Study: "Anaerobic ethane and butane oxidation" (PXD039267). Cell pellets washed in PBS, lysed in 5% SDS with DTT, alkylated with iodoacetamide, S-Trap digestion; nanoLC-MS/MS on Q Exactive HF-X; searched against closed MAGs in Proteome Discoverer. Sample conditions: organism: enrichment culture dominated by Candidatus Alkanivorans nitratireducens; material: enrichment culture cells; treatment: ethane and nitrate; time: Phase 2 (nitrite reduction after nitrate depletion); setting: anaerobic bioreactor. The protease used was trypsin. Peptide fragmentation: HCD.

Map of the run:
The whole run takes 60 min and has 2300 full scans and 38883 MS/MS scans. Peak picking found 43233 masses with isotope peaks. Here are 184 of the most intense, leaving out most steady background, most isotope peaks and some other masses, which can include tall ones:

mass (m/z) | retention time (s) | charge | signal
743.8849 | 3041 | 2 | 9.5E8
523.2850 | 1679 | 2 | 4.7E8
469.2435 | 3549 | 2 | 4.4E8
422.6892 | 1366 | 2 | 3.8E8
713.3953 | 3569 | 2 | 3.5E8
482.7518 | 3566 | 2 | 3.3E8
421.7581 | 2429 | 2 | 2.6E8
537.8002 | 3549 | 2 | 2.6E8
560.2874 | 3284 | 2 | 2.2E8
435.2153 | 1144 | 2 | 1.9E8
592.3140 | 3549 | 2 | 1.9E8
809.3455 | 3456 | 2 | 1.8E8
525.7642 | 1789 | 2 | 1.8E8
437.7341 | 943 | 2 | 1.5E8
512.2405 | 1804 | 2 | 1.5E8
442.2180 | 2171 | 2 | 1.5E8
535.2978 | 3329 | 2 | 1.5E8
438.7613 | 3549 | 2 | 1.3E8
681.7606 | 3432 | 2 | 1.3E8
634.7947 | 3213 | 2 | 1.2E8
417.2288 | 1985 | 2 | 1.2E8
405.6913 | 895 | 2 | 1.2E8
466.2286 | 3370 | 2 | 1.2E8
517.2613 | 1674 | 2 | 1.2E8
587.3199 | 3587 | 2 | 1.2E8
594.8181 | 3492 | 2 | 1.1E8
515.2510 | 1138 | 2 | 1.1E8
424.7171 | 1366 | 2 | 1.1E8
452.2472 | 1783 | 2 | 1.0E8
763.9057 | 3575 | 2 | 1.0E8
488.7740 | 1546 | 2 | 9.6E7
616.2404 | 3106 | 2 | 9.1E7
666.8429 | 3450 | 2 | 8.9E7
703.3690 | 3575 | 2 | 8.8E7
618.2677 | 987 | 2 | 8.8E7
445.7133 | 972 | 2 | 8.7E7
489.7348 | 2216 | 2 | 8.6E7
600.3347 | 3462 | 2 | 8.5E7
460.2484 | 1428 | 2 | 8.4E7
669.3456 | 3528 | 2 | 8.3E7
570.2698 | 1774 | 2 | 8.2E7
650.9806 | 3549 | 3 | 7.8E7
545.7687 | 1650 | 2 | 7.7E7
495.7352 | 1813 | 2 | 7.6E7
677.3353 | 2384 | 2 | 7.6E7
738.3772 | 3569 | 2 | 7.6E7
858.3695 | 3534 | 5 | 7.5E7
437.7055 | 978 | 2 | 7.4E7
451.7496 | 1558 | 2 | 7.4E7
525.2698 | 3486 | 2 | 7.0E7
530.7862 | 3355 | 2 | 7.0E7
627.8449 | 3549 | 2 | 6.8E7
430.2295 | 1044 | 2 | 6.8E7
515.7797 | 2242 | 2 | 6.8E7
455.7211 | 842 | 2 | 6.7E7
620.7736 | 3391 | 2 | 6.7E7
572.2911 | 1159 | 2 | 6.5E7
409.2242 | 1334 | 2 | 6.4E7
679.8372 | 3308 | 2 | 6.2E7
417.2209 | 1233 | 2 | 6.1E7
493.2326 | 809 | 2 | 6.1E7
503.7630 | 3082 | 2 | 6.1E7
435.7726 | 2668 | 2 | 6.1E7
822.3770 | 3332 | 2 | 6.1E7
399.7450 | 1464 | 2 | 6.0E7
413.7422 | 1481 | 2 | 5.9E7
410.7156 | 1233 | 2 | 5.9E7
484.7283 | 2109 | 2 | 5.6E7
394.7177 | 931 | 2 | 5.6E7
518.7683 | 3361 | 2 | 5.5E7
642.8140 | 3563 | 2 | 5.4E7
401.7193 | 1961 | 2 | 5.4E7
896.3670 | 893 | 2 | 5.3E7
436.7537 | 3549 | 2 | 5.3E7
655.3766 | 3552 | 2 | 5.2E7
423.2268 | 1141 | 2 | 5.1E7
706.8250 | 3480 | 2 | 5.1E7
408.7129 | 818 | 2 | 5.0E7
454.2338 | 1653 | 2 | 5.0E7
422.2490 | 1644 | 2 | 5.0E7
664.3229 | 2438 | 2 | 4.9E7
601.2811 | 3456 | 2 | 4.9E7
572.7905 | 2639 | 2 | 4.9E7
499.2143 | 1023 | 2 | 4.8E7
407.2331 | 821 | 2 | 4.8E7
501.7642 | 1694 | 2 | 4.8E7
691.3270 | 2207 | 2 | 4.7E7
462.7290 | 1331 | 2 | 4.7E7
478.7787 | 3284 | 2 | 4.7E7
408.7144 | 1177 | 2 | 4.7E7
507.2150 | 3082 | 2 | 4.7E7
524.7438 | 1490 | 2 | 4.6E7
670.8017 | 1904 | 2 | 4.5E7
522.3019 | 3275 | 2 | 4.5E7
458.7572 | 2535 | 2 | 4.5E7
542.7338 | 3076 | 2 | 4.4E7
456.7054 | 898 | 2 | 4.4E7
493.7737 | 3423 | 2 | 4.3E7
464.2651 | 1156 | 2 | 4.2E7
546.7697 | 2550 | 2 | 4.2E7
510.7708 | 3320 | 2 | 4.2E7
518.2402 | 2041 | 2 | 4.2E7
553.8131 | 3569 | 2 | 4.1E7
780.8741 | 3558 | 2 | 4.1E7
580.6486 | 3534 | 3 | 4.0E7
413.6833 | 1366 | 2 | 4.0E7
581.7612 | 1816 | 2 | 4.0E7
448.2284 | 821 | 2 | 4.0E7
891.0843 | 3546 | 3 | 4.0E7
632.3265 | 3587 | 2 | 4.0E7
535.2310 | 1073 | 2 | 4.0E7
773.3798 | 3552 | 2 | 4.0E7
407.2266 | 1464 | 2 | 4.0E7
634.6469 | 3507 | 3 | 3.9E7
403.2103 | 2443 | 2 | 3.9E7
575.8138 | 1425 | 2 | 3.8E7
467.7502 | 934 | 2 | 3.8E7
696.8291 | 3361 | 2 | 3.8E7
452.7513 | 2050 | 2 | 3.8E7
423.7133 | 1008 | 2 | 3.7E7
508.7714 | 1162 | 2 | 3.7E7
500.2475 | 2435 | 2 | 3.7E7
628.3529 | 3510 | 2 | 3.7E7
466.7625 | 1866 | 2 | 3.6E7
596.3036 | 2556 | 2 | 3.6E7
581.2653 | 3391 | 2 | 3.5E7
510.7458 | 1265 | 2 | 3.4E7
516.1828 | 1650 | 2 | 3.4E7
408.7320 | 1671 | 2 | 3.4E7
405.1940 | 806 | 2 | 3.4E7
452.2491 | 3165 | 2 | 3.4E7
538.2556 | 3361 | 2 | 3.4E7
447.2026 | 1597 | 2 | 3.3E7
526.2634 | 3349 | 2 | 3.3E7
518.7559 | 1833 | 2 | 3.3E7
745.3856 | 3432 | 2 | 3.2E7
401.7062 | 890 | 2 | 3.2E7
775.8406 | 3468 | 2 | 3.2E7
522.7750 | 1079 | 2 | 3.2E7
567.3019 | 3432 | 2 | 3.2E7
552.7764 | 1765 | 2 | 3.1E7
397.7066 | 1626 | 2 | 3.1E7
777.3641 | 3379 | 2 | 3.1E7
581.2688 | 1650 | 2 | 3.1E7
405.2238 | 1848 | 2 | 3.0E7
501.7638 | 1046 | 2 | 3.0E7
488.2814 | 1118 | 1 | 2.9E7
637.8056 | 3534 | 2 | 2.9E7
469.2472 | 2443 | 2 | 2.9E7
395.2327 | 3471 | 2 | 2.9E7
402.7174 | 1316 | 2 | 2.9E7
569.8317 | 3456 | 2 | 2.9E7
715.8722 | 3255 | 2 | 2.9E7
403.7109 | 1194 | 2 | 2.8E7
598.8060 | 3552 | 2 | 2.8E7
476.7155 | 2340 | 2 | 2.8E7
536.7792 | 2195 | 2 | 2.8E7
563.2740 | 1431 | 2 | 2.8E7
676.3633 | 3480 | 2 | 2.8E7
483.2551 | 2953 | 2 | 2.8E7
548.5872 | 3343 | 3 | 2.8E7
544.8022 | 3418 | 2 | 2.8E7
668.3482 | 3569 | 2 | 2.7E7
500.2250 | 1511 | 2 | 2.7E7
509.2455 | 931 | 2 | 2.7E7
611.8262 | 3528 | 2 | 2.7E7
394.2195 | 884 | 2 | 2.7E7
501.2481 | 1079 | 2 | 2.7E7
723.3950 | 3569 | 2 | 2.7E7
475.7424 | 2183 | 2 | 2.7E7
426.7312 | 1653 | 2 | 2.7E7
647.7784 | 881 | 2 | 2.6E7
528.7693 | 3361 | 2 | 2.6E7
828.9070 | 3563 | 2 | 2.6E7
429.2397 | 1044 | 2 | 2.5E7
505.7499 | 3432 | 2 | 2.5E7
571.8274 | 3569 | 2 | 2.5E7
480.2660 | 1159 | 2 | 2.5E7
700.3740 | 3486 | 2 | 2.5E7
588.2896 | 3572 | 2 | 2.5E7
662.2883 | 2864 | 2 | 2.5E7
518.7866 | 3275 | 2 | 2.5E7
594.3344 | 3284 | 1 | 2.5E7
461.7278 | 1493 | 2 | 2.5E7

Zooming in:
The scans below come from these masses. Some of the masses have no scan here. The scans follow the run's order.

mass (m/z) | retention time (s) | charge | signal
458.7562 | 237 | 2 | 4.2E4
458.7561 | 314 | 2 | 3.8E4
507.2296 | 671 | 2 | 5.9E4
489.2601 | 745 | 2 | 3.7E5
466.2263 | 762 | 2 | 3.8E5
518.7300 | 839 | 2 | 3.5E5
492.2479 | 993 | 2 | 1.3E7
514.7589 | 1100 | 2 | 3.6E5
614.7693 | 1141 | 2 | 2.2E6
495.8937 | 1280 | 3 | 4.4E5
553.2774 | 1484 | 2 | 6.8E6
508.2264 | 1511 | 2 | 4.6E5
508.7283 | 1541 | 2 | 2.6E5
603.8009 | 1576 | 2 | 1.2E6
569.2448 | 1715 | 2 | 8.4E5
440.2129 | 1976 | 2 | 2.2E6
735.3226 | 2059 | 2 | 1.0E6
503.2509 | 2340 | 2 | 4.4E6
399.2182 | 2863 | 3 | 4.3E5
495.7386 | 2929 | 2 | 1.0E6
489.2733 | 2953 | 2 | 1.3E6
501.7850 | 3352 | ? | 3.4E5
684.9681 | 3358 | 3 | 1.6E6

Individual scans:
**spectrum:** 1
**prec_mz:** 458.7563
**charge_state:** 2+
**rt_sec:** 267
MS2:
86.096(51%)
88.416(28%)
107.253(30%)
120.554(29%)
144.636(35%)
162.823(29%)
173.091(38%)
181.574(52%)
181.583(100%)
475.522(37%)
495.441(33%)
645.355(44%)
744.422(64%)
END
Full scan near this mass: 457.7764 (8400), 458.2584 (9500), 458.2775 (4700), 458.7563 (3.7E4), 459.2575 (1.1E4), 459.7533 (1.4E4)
Putative peptide: ATVQELQK 0.50
Annotation:
- imm(L/I), 86.10
- b(2), 173.09
- y(5), 645.36
- y(6), 744.42

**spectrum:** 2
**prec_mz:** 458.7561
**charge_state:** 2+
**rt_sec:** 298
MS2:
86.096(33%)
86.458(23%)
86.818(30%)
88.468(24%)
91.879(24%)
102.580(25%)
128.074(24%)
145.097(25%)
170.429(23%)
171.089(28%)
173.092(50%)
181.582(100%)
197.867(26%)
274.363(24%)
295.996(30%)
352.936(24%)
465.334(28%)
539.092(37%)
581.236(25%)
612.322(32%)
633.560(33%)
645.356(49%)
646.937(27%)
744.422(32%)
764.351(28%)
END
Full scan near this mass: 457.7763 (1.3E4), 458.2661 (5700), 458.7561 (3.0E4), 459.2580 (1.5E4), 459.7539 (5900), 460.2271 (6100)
Putative peptide: ATVQELQK 0.30
Annotation:
- imm(L/I), 86.10
- a(2), 145.10
- b(2), 173.09
- y(5), 645.36
- y(6), 744.42

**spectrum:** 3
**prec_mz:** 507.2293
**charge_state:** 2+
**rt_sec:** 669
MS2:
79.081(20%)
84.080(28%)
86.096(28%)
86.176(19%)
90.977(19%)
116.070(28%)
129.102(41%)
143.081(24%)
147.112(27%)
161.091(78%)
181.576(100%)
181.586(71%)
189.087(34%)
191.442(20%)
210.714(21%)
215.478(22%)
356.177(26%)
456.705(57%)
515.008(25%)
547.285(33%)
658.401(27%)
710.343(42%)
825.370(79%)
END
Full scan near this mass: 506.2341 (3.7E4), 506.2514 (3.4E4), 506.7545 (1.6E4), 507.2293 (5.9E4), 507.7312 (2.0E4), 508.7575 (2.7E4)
Putative peptide: TSDYDREK 0.99
Annotation:
- imm(K-17), 84.08
- y(1)-18, 129.10
- y(1), 147.11
- a(2), 161.09
- b(2), 189.09
- y(7)^2, 456.71
- y(4), 547.29
- y(5), 710.34
- y(6), 825.37

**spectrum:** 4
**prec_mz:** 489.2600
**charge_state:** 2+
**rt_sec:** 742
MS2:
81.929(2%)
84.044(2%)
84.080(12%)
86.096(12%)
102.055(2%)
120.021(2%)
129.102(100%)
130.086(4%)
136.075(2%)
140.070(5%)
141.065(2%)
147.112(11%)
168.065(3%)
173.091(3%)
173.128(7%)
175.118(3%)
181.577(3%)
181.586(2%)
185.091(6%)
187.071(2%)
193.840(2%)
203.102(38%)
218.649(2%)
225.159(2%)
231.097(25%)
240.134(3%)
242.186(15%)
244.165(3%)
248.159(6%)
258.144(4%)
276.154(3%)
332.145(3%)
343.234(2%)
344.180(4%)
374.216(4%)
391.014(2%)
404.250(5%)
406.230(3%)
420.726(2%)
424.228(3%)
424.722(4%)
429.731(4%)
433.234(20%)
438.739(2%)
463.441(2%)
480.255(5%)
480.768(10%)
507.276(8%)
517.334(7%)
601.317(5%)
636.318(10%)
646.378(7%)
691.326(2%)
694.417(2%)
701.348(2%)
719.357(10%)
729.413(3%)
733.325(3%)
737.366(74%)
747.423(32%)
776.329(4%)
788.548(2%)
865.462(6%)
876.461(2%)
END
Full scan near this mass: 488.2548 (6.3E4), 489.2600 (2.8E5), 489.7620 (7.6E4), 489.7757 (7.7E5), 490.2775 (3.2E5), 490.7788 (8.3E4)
Putative peptide: TETELKEK 0.99
Annotation:
- imm(E-18), 84.04
- imm(K-17), 84.08
- imm(L/I), 86.10
- imm(E), 102.06
- y(1)-18, 129.10
- y(1)-17, 130.09
- y(1), 147.11
- a(2), 203.10
- b(2), 231.10
- y(2)-18, 258.14
- y(2), 276.15
- b(3), 332.15
- int(TEL), 344.18
- y(6)^2, 374.22
- y(3), 404.25
- y(7)-18^2, 429.73
- y(7)^2, 438.74
- precursor-18^2, 480.26
- y(4), 517.33
- y(5), 646.38
- y(6)-18, 729.41
- y(6), 747.42
- y(7), 876.46

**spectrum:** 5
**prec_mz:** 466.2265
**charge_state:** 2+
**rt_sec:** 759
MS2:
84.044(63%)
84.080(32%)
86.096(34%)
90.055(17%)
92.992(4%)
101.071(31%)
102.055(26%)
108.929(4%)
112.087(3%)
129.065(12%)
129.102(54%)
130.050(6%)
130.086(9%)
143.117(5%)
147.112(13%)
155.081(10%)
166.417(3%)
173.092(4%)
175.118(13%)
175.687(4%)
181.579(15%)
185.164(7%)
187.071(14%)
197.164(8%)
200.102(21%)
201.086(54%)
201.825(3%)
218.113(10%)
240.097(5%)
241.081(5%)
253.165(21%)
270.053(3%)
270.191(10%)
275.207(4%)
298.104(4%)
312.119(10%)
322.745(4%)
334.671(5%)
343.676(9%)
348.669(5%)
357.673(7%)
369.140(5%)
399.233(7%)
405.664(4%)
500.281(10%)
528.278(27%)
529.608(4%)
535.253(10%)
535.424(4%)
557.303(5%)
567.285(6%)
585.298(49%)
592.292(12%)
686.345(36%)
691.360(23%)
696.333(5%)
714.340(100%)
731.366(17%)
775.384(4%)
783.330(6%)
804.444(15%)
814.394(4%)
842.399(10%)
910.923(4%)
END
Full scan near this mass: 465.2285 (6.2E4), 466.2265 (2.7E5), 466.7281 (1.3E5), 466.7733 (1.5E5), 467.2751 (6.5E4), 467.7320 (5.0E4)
Putative peptide: IREEGEQA 0.99
Annotation:
- imm(E-18), 84.04
- imm(L/I), 86.10
- y(1), 90.06
- imm(Q), 101.07
- imm(E), 102.06
- imm(R-17), 112.09
- y(2)-18, 200.10
- y(2)-17, 201.09
- y(2), 218.11
- b(2)-17, 253.17
- b(2), 270.19
- b(6)-18^2, 348.67
- b(6)^2, 357.67
- b(3), 399.23
- a(4), 500.28
- b(4), 528.28
- a(5), 557.30
- b(5)-18, 567.29
- b(5), 585.30
- a(6), 686.35
- b(6)-18, 696.33
- b(6), 714.34
- b(7), 842.40

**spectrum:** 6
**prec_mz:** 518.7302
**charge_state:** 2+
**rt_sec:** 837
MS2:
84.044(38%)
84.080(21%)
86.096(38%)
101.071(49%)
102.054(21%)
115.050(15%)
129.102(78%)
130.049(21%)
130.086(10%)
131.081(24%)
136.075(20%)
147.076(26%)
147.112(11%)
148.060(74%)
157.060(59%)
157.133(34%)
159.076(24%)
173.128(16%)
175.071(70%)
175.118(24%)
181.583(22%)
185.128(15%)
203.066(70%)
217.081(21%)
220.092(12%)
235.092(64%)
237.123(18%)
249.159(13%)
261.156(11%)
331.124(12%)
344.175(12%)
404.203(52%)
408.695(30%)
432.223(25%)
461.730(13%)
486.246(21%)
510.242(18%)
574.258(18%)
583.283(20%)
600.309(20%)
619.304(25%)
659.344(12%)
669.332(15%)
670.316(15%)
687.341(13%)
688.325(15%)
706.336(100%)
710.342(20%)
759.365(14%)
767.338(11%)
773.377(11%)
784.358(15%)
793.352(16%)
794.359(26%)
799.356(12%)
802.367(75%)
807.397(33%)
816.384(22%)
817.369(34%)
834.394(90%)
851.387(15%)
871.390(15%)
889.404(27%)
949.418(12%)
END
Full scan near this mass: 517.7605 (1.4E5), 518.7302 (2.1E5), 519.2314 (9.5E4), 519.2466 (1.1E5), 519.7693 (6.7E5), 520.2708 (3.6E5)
Putative peptide: SDQSRLDSE 0.99
Annotation:
- imm(E-18), 84.04
- imm(L/I), 86.10
- imm(Q), 101.07
- imm(E), 102.05
- y(1)-18, 130.05
- y(1), 148.06
- a(2), 175.07
- b(2), 203.07
- y(2)-18, 217.08
- y(2), 235.09
- b(3), 331.12
- b(6)^2, 344.18
- y(7)-18^2, 408.70
- b(5), 574.26
- y(5), 619.30
- a(6), 659.34
- b(6)-18, 669.33
- b(6)-17, 670.32
- b(6), 687.34
- y(6)-18, 688.33
- y(6), 706.34
- b(7)-18, 784.36
- b(7), 802.37
- y(7)-18, 816.38
- y(7)-17, 817.37
- y(7), 834.39
- b(8)-18, 871.39
- b(8), 889.40
- y(8), 949.42

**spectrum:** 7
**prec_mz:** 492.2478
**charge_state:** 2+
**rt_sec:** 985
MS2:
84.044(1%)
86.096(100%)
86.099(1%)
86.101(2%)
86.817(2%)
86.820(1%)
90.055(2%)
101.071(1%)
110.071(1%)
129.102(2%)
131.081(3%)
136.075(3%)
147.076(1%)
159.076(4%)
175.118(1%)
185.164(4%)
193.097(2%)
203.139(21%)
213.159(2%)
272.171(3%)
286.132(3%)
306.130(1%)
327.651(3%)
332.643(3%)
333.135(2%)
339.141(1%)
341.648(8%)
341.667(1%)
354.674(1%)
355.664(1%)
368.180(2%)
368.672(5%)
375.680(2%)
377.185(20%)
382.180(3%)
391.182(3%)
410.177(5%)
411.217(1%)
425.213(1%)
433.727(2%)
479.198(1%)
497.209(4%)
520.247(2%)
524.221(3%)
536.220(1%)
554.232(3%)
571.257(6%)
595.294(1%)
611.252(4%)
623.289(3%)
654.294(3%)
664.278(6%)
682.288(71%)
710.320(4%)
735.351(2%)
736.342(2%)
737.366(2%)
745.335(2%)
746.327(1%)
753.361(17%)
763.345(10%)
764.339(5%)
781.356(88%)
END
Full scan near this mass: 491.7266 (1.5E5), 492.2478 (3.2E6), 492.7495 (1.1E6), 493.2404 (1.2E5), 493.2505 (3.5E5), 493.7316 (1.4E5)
Putative peptide: no confident match

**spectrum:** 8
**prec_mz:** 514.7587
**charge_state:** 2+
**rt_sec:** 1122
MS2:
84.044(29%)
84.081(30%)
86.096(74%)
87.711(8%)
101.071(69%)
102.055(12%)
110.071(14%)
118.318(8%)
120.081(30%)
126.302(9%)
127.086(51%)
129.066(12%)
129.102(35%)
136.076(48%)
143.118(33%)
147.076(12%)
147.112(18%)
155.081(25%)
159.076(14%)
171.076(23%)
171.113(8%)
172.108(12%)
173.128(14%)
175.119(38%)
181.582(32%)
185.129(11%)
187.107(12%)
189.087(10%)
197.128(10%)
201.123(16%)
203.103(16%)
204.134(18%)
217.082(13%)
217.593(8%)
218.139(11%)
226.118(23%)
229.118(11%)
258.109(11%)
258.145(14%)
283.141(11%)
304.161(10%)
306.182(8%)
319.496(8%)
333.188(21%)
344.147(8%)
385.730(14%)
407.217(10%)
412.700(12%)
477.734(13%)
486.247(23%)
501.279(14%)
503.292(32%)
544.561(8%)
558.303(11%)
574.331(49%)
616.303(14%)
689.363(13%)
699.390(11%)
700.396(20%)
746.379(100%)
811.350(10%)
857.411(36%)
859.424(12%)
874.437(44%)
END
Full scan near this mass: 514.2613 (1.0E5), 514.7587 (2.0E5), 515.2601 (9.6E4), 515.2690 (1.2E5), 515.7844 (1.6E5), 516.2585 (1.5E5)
Putative peptide: GPQGDAGLTGR 0.99
Annotation:
- imm(Q-17), 84.04
- imm(L/I), 86.10
- imm(Q), 101.07
- a(2), 127.09
- b(2), 155.08
- y(1), 175.12
- b(3), 283.14
- y(3), 333.19
- y(10)-17^2, 477.73
- y(10)^2, 486.25
- y(5), 503.29
- y(6), 574.33
- y(7), 689.36
- y(8), 746.38
- y(9)-17, 857.41
- y(9), 874.44

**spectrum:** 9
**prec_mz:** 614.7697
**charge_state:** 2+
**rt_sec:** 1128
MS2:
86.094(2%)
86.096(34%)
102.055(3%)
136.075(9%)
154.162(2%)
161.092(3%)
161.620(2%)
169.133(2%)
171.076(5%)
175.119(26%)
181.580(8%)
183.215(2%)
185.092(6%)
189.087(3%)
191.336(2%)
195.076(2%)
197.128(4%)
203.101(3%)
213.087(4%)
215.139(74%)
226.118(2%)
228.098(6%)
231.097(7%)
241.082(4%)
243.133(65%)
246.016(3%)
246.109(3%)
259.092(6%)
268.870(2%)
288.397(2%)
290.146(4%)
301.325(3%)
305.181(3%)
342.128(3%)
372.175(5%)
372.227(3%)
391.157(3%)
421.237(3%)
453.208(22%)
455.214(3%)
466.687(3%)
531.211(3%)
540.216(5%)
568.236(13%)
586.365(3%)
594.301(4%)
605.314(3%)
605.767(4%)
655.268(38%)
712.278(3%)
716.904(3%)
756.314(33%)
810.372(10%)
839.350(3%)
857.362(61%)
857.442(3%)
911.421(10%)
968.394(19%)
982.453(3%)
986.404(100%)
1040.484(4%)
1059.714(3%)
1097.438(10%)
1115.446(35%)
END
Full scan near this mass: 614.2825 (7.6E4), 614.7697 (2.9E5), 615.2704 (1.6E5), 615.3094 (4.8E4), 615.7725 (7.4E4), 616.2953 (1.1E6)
Putative peptide: IEETTSDYDR 0.99
Annotation:
- imm(L/I), 86.10
- imm(E), 102.06
- imm(Y), 136.08
- int(TS-28), 161.09
- int(TS-18), 171.08
- y(1), 175.12
- int(TT-18), 185.09
- int(TS), 189.09
- int(TT), 203.10
- int(ET-18), 213.09
- a(2), 215.14
- int(ET), 231.10
- int(EE-18), 241.08
- b(2), 243.13
- int(EE), 259.09
- y(2), 290.15
- b(3), 372.18
- y(3), 453.21
- b(4)-18, 455.21
- y(4), 568.24
- precursor-18^2, 605.77
- y(5), 655.27
- y(6), 756.31
- y(7)-18, 839.35
- y(7), 857.36
- y(8)-18, 968.39
- y(8), 986.40
- y(9)-18, 1097.44
- y(9), 1115.45

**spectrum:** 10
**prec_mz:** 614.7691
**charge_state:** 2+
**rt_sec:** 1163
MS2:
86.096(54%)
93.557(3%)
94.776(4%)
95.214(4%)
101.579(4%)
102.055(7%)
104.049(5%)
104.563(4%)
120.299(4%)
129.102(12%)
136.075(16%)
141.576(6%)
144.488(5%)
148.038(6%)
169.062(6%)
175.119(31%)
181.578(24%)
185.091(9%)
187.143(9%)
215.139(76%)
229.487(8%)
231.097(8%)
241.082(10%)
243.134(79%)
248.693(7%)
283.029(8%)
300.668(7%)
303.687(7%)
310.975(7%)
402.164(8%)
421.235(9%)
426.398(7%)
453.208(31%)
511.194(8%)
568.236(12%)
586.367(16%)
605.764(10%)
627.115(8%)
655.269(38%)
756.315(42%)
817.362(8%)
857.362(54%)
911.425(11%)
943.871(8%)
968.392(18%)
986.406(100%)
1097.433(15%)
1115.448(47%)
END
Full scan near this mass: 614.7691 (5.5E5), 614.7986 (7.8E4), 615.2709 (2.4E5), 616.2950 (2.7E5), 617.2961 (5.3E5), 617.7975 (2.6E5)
The same precursor as scan 9. The peaks in common include that scan's y(1), y(3), y(4), y(5), y(6), y(7), y(8) and y(9).
Putative peptide: IEETTSDYDR 0.99
Annotation:
- imm(L/I), 86.10
- imm(E), 102.06
- imm(Y), 136.08
- y(1), 175.12
- a(2), 215.14
- int(ET), 231.10
- b(2), 243.13
- y(3), 453.21
- y(4), 568.24
- precursor-18^2, 605.76
- y(5), 655.27
- y(6), 756.32
- y(7), 857.36
- y(8)-18, 968.39
- y(8), 986.41
- y(9)-18, 1097.43
- y(9), 1115.45

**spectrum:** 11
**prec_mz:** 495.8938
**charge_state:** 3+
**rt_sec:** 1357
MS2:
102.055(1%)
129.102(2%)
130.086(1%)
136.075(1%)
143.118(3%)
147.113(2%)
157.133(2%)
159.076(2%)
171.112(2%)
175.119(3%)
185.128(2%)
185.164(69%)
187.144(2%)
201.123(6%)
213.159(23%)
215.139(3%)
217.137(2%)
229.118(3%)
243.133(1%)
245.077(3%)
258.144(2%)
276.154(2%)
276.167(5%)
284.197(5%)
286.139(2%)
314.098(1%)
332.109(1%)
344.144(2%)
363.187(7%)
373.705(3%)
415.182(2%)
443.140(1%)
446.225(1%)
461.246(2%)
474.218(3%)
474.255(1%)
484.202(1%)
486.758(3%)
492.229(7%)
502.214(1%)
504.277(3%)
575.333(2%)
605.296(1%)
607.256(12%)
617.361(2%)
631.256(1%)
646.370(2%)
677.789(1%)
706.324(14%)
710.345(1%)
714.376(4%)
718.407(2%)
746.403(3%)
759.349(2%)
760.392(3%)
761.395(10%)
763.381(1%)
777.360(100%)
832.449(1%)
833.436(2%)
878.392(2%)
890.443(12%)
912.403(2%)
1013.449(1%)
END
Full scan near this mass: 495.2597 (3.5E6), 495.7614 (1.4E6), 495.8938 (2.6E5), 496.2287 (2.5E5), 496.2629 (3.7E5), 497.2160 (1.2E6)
Against scan 9, this peptide measures about 257.13 Da heavier. Shared peaks include that scan's b(2). Moved by the same mass: scan 9's y(3) to 710.35 (y(5) here), y(5) to 912.40 (y(7) here), y(6) to 1013.45 (y(8) here).
Putative peptide: IEETTSDYDREK 0.85
Annotation:
- imm(E), 102.06
- y(1)-18, 129.10
- y(1)-17, 130.09
- imm(Y), 136.08
- y(1), 147.11
- a(2), 215.14
- b(2), 243.13
- y(2)-18, 258.14
- y(2), 276.15
- y(10)^3, 415.18
- y(11)-18^2, 677.79
- y(5), 710.35
- y(7), 912.40
- y(8), 1013.45

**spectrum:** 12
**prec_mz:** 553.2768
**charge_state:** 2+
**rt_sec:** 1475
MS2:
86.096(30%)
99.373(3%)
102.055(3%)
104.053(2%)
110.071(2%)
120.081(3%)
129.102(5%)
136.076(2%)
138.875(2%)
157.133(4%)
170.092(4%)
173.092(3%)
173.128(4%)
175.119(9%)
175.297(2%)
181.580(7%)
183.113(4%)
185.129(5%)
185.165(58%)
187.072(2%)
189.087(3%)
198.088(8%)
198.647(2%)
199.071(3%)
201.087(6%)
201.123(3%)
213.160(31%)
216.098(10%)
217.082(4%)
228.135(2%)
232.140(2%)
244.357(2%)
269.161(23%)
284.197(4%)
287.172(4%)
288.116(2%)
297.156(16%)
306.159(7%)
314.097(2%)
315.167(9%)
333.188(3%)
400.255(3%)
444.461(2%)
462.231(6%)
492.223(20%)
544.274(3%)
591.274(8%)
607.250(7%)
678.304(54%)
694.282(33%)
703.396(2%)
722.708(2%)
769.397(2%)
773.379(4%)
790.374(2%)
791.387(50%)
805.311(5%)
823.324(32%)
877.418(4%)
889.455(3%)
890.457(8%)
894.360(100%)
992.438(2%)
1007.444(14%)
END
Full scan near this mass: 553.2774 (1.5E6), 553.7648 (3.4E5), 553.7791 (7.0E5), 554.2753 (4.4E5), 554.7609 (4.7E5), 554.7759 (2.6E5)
Putative peptide: GASVISEETGR 0.99
Annotation:
- imm(L/I), 86.10
- imm(E), 102.06
- y(1), 175.12
- b(3)-18, 198.09
- b(3), 216.10
- y(2), 232.14
- a(4), 287.17
- b(4)-18, 297.16
- b(4), 315.17
- y(3), 333.19
- y(4), 462.23
- precursor-18^2, 544.27
- y(5), 591.27
- y(6), 678.30
- y(7), 791.39
- y(8), 890.46

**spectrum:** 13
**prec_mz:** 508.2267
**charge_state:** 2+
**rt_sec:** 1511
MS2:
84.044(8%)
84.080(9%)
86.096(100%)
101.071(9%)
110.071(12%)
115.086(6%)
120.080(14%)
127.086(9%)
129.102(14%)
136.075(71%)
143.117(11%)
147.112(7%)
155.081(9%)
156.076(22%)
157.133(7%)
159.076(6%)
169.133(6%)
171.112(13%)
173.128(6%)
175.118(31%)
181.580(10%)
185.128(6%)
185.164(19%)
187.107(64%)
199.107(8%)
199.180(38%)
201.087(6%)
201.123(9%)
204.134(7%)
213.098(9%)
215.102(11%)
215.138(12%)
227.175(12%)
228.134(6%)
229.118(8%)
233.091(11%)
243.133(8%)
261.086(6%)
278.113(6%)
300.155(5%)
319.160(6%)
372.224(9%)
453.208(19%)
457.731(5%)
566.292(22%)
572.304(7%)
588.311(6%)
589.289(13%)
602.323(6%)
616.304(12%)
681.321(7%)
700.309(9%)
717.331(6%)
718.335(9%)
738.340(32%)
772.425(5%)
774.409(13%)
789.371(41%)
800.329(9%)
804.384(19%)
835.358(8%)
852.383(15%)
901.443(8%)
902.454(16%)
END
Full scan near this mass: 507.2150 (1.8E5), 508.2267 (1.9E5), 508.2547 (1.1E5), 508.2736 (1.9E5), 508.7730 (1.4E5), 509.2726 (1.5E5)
Putative peptide: YNGDIYDR 0.99
Annotation:
- imm(L/I), 86.10
- imm(Y), 136.08
- y(1), 175.12
- b(2)-17, 261.09
- b(2), 278.11
- y(3), 453.21
- y(4), 566.29
- y(5), 681.32
- y(6), 738.34
- y(7)-17, 835.36
- y(7), 852.38

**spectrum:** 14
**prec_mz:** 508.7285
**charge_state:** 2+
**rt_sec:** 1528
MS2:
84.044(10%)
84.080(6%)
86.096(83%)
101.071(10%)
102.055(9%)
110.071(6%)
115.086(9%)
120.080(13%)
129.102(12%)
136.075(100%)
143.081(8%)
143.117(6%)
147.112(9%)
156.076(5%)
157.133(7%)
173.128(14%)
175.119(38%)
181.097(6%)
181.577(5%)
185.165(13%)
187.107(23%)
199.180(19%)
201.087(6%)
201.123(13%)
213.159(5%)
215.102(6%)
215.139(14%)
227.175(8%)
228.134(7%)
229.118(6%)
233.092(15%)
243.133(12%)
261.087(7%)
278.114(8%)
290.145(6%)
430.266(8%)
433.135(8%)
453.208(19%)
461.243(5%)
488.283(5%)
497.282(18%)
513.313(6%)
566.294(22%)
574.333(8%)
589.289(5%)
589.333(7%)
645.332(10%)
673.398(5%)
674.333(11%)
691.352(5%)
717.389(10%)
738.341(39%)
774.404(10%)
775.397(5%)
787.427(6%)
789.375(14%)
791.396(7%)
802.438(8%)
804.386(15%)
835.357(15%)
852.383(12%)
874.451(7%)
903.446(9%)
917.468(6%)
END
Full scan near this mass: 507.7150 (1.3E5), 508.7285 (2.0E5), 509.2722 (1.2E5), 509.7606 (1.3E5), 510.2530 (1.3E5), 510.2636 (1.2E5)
Putative peptide: YNGDIYDR picked at isotope +1 0.99
Annotation:
- imm(L/I), 86.10
- imm(Y), 136.08
- y(1), 175.12
- int(DI-28), 201.12
- int(DI), 229.12
- b(2)-17, 261.09
- b(2), 278.11
- y(2), 290.15
- b(4)-17, 433.14
- y(3), 453.21
- y(4), 566.29
- y(6), 738.34
- y(7)-17, 835.36
- y(7), 852.38

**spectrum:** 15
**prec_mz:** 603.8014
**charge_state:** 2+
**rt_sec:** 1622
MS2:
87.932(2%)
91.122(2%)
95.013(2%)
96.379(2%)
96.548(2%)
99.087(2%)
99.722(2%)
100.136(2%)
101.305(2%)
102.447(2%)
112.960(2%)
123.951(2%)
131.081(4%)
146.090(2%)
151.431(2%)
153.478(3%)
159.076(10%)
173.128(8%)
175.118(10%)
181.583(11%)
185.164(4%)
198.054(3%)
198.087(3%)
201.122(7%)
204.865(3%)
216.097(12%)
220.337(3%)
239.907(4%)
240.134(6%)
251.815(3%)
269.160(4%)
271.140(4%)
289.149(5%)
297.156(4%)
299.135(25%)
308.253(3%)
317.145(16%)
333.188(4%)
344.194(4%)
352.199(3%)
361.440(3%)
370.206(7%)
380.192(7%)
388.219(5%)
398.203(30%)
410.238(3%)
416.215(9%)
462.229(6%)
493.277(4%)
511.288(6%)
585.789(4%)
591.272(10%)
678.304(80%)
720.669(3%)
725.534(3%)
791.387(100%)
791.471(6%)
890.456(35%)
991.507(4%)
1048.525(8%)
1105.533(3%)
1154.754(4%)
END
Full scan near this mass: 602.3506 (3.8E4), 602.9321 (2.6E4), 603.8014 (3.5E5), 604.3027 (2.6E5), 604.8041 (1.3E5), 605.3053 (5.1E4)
Compared with scan 12, this peptide measures about 101.05 Da heavier. The peaks in common include that scan's y(1), y(3), y(4), y(5), y(6), y(7) and y(8). Shifted by that mass: scan 12's b(3) to 317.15 (b(4) here), b(4) to 416.22 (b(5) here).
Putative peptide: TGASVISEETGR 0.99
Annotation:
- a(2), 131.08
- b(2), 159.08
- int(IS-28), 173.13
- y(1), 175.12
- int(GAS-18), 198.09
- int(IS), 201.12
- int(GAS), 216.10
- a(4), 289.15
- b(4)-18, 299.14
- b(4), 317.15
- y(3), 333.19
- a(5), 388.22
- b(5)-18, 398.20
- b(5), 416.22
- y(4), 462.23
- b(6)-18, 511.29
- y(5), 591.27
- y(6), 678.30
- y(7), 791.39
- y(8), 890.46
- y(10), 1048.53

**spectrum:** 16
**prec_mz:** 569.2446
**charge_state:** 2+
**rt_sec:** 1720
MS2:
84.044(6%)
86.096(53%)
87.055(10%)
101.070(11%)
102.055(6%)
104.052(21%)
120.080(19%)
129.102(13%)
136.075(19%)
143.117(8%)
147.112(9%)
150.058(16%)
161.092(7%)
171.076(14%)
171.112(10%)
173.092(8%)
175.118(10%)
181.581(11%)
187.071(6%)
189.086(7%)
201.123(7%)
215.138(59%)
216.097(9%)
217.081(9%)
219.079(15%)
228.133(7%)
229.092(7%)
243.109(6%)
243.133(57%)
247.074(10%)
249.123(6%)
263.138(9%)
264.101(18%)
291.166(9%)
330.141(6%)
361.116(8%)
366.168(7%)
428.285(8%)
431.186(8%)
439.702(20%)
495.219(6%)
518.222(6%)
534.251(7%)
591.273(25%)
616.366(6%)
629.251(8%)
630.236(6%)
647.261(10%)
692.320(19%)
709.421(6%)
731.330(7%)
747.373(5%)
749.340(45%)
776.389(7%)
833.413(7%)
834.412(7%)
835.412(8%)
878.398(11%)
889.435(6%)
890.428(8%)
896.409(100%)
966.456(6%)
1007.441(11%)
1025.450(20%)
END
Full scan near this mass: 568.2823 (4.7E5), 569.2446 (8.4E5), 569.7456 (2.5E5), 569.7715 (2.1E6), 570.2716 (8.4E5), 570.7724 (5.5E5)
Putative peptide: TSQNSELNNM 0.99
Annotation:
- imm(E-18), 84.04
- imm(L/I), 86.10
- imm(N), 87.06
- imm(Q), 101.07
- imm(E), 102.06
- imm(M), 104.05
- y(1), 150.06
- a(2), 161.09
- b(2)-18, 171.08
- b(2), 189.09
- y(2)-17, 247.07
- y(2), 264.10
- int(SQN), 330.14
- y(3)-17, 361.12
- b(4), 431.19
- b(5), 518.22
- b(6)-18, 629.25
- b(6)-17, 630.24
- b(6), 647.26

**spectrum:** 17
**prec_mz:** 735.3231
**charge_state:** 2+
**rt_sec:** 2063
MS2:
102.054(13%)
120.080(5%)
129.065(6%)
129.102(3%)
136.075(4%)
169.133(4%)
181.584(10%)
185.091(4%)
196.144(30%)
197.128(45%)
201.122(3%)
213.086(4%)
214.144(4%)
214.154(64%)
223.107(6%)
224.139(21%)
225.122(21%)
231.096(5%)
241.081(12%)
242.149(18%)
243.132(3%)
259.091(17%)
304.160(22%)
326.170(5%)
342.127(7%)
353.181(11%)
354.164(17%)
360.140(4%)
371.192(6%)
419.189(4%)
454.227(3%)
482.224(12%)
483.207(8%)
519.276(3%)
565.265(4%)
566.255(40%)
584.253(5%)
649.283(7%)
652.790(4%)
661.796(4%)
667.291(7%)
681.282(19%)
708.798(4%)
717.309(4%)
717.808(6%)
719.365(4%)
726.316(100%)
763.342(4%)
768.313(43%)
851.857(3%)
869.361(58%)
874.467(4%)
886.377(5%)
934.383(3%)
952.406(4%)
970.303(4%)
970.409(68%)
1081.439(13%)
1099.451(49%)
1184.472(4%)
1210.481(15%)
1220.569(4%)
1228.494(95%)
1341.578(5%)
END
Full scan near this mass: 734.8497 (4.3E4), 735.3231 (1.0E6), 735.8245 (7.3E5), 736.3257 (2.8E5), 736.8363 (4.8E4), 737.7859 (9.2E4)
Putative peptide: QIEETTSDFDRE 0.99
Annotation:
- imm(E), 102.05
- imm(F), 120.08
- int(ET-18), 213.09
- a(2), 214.15
- b(2)-18, 224.14
- b(2)-17, 225.12
- int(ET), 231.10
- int(EE-18), 241.08
- b(2), 242.15
- int(IE), 243.13
- int(EE), 259.09
- y(2), 304.16
- int(EET-18), 342.13
- b(3)-18, 353.18
- b(3)-17, 354.16
- int(EET), 360.14
- b(3), 371.19
- y(3), 419.19
- b(4)-18, 482.22
- b(4)-17, 483.21
- y(4), 566.26
- b(5)-17, 584.25
- b(11)-18^2, 652.79
- b(11)^2, 661.80
- y(5), 681.28
- precursor-18^2, 726.32
- y(6), 768.31
- y(7), 869.36
- b(8)-18, 886.38
- y(8)-18, 952.41
- y(8), 970.41
- y(9)-18, 1081.44
- y(9), 1099.45
- y(10)-18, 1210.48
- y(10), 1228.49
- y(11), 1341.58

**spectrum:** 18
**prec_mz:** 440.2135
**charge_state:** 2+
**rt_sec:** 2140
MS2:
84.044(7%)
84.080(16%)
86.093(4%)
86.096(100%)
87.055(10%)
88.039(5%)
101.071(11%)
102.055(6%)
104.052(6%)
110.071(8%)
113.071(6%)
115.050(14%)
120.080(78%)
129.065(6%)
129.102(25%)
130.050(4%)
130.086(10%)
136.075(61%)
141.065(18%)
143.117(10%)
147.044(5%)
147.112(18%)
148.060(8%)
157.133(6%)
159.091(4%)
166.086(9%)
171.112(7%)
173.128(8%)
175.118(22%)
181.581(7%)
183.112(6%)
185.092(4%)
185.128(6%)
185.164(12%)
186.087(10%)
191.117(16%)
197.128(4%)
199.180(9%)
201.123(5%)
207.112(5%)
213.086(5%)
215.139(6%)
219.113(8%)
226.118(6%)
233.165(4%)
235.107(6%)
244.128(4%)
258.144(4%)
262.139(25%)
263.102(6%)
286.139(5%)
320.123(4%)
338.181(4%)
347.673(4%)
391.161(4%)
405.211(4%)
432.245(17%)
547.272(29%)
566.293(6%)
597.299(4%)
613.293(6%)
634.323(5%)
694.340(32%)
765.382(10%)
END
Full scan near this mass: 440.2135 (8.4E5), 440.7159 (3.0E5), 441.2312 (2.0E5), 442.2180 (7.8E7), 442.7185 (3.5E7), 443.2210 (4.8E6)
Putative peptide: GGAFDGIDK 0.99
Annotation:
- imm(K-17), 84.08
- imm(L/I), 86.10
- a(2), 87.06
- imm(D), 88.04
- int(GA-28), 101.07
- b(2), 115.05
- imm(F), 120.08
- int(GA), 129.07
- y(1)-18, 129.10
- y(1)-17, 130.09
- int(GI-28), 143.12
- y(1), 147.11
- int(GI), 171.11
- b(3), 186.09
- int(AF-28), 191.12
- int(AF), 219.11
- int(FD-28), 235.11
- y(2)-18, 244.13
- y(2), 262.14
- int(FD), 263.10
- int(DGI), 286.14
- int(FDG), 320.12
- y(6)^2, 347.67
- int(GAFD), 391.16
- y(4), 432.25
- y(5), 547.27
- y(6), 694.34
- y(7), 765.38

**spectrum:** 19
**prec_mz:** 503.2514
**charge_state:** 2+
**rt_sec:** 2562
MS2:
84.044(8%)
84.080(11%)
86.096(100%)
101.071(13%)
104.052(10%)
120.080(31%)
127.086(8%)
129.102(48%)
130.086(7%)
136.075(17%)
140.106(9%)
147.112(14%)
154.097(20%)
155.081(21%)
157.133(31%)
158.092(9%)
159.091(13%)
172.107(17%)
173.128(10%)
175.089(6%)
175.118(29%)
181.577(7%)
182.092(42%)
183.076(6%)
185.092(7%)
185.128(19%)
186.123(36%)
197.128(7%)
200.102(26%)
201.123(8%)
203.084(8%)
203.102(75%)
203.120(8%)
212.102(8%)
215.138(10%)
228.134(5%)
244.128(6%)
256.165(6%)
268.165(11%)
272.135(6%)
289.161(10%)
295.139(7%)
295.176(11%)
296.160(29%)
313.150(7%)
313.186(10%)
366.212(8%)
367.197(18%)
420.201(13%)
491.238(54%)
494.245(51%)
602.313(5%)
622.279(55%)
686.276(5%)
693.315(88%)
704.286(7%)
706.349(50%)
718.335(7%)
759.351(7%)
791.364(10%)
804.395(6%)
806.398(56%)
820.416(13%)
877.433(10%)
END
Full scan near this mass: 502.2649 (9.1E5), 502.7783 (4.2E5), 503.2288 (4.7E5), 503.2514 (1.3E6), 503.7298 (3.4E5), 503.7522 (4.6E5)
Putative peptide: KKETDDGGR 0.35; DRKDAGTDK 0.25
More than one sequence is compatible with the scan.
Annotation (best match):
- imm(E-18), 84.04
- imm(K-17), 84.08
- y(1)-17, 158.09
- y(1), 175.12
- y(3)-17, 272.14
- y(3), 289.16
- precursor-18^2, 494.25
- b(5), 602.31

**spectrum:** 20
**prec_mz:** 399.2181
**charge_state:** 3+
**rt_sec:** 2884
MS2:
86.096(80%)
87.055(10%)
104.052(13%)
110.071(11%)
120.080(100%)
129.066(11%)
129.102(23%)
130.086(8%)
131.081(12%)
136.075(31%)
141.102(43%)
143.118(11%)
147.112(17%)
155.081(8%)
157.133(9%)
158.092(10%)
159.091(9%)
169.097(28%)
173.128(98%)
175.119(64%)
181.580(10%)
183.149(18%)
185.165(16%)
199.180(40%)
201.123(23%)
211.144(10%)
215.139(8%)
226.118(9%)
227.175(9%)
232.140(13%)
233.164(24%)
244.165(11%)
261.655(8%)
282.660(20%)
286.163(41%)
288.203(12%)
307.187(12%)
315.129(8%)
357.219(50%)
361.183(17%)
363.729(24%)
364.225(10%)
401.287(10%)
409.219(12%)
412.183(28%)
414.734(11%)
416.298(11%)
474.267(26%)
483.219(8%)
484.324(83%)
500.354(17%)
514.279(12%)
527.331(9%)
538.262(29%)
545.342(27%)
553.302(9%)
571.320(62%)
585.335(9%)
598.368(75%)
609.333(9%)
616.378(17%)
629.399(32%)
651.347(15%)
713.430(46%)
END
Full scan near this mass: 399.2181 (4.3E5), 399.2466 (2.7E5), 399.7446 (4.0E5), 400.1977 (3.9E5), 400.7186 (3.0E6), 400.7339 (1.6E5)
Putative peptide: HVEKDPALER picked at isotope +2 0.15; AGPLGPSAAAEVR 0.15
More than one sequence is compatible with the scan.
Annotation (best match):
- imm(L/I), 86.10
- imm(H), 110.07
- y(1)-17, 158.09
- y(1), 175.12
- y(7)^2, 414.73
- y(5), 585.34

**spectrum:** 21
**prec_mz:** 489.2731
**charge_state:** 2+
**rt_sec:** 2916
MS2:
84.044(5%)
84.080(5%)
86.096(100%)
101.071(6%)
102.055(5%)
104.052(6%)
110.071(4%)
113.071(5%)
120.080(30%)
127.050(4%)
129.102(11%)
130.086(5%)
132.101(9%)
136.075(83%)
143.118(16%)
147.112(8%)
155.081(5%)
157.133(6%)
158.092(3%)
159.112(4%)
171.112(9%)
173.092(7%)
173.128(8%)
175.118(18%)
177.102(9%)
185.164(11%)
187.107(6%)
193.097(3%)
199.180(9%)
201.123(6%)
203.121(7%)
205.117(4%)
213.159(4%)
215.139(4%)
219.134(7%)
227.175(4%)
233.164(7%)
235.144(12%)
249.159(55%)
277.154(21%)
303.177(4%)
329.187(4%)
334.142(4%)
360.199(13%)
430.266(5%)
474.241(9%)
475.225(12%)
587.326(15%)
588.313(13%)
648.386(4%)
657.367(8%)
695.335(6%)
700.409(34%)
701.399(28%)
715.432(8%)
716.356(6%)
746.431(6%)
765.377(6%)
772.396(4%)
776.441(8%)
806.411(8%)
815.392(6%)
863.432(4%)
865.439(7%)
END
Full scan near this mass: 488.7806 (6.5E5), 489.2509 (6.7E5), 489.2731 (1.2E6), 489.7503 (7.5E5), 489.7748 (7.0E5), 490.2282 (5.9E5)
Putative peptide: YLLGEVQR 0.50
Annotation:
- imm(E-18), 84.04
- imm(L/I), 86.10
- imm(Q), 101.07
- imm(E), 102.06
- imm(Y), 136.08
- int(LG-28), 143.12
- y(1)-17, 158.09
- int(LG), 171.11
- y(1), 175.12
- int(LL-28), 199.18
- int(LL), 227.18
- a(2), 249.16
- b(2), 277.15
- y(2), 303.18
- y(5), 588.31
- y(6), 701.40

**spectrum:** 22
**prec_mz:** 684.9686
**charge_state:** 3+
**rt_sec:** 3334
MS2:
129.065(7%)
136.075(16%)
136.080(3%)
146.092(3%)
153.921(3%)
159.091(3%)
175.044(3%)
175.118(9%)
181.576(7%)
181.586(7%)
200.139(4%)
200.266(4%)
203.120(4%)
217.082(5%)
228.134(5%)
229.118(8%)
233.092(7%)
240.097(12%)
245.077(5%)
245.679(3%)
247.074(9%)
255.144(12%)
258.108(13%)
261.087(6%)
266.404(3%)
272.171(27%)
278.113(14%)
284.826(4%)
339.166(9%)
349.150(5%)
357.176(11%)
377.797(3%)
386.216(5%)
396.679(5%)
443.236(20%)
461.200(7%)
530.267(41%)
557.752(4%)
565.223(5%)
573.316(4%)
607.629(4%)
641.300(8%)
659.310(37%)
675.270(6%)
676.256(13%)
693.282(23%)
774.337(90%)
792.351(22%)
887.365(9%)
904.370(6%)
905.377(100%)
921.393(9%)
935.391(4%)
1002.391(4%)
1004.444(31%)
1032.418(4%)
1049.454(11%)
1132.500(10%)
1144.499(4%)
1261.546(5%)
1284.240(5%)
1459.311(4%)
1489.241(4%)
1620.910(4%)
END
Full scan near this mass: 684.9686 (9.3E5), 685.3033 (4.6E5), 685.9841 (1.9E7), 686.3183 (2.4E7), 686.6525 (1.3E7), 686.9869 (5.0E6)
Putative peptide: no peptide assigned

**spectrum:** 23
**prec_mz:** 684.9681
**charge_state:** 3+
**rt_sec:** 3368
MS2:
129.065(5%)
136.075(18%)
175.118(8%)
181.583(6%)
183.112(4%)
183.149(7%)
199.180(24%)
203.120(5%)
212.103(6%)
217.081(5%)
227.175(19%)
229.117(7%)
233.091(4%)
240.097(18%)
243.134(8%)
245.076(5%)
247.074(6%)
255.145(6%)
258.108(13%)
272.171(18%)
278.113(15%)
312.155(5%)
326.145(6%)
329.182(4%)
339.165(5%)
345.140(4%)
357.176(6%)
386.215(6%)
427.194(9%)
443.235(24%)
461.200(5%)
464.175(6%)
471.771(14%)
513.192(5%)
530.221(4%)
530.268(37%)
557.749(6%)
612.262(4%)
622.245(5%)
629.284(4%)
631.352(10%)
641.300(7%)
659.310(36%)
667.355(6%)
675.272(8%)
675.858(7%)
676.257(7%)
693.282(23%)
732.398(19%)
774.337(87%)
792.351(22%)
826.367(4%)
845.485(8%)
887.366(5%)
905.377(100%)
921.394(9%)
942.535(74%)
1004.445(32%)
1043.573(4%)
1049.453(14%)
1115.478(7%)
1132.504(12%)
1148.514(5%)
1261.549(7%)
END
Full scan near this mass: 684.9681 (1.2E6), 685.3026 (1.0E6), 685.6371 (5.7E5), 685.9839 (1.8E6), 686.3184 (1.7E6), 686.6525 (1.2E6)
Putative peptide: none found

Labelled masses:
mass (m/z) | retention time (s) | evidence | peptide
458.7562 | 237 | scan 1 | ATVQELQK (only a guess)
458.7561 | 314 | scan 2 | ATVQELQK (only a guess)
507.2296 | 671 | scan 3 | TSDYDREK
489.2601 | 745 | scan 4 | TETELKEK
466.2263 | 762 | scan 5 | IREEGEQA
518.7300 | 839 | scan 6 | SDQSRLDSE
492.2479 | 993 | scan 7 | unlabelled
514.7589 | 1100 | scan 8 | GPQGDAGLTGR
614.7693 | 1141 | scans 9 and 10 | IEETTSDYDR
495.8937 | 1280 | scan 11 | IEETTSDYDREK
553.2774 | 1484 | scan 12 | GASVISEETGR
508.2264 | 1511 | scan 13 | YNGDIYDR
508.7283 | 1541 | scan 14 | YNGDIYDR picked at isotope +1
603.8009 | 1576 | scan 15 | TGASVISEETGR
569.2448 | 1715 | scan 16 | TSQNSELNNM
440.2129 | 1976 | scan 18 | GGAFDGIDK
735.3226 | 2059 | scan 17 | QIEETTSDFDRE
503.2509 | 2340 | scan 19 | KKETDDGGR (only a guess)
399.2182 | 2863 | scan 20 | HVEKDPALER picked at isotope +2 (only a guess)
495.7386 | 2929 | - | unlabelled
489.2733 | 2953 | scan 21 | YLLGEVQR (only a guess)
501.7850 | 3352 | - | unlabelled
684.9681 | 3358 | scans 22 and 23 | unlabelled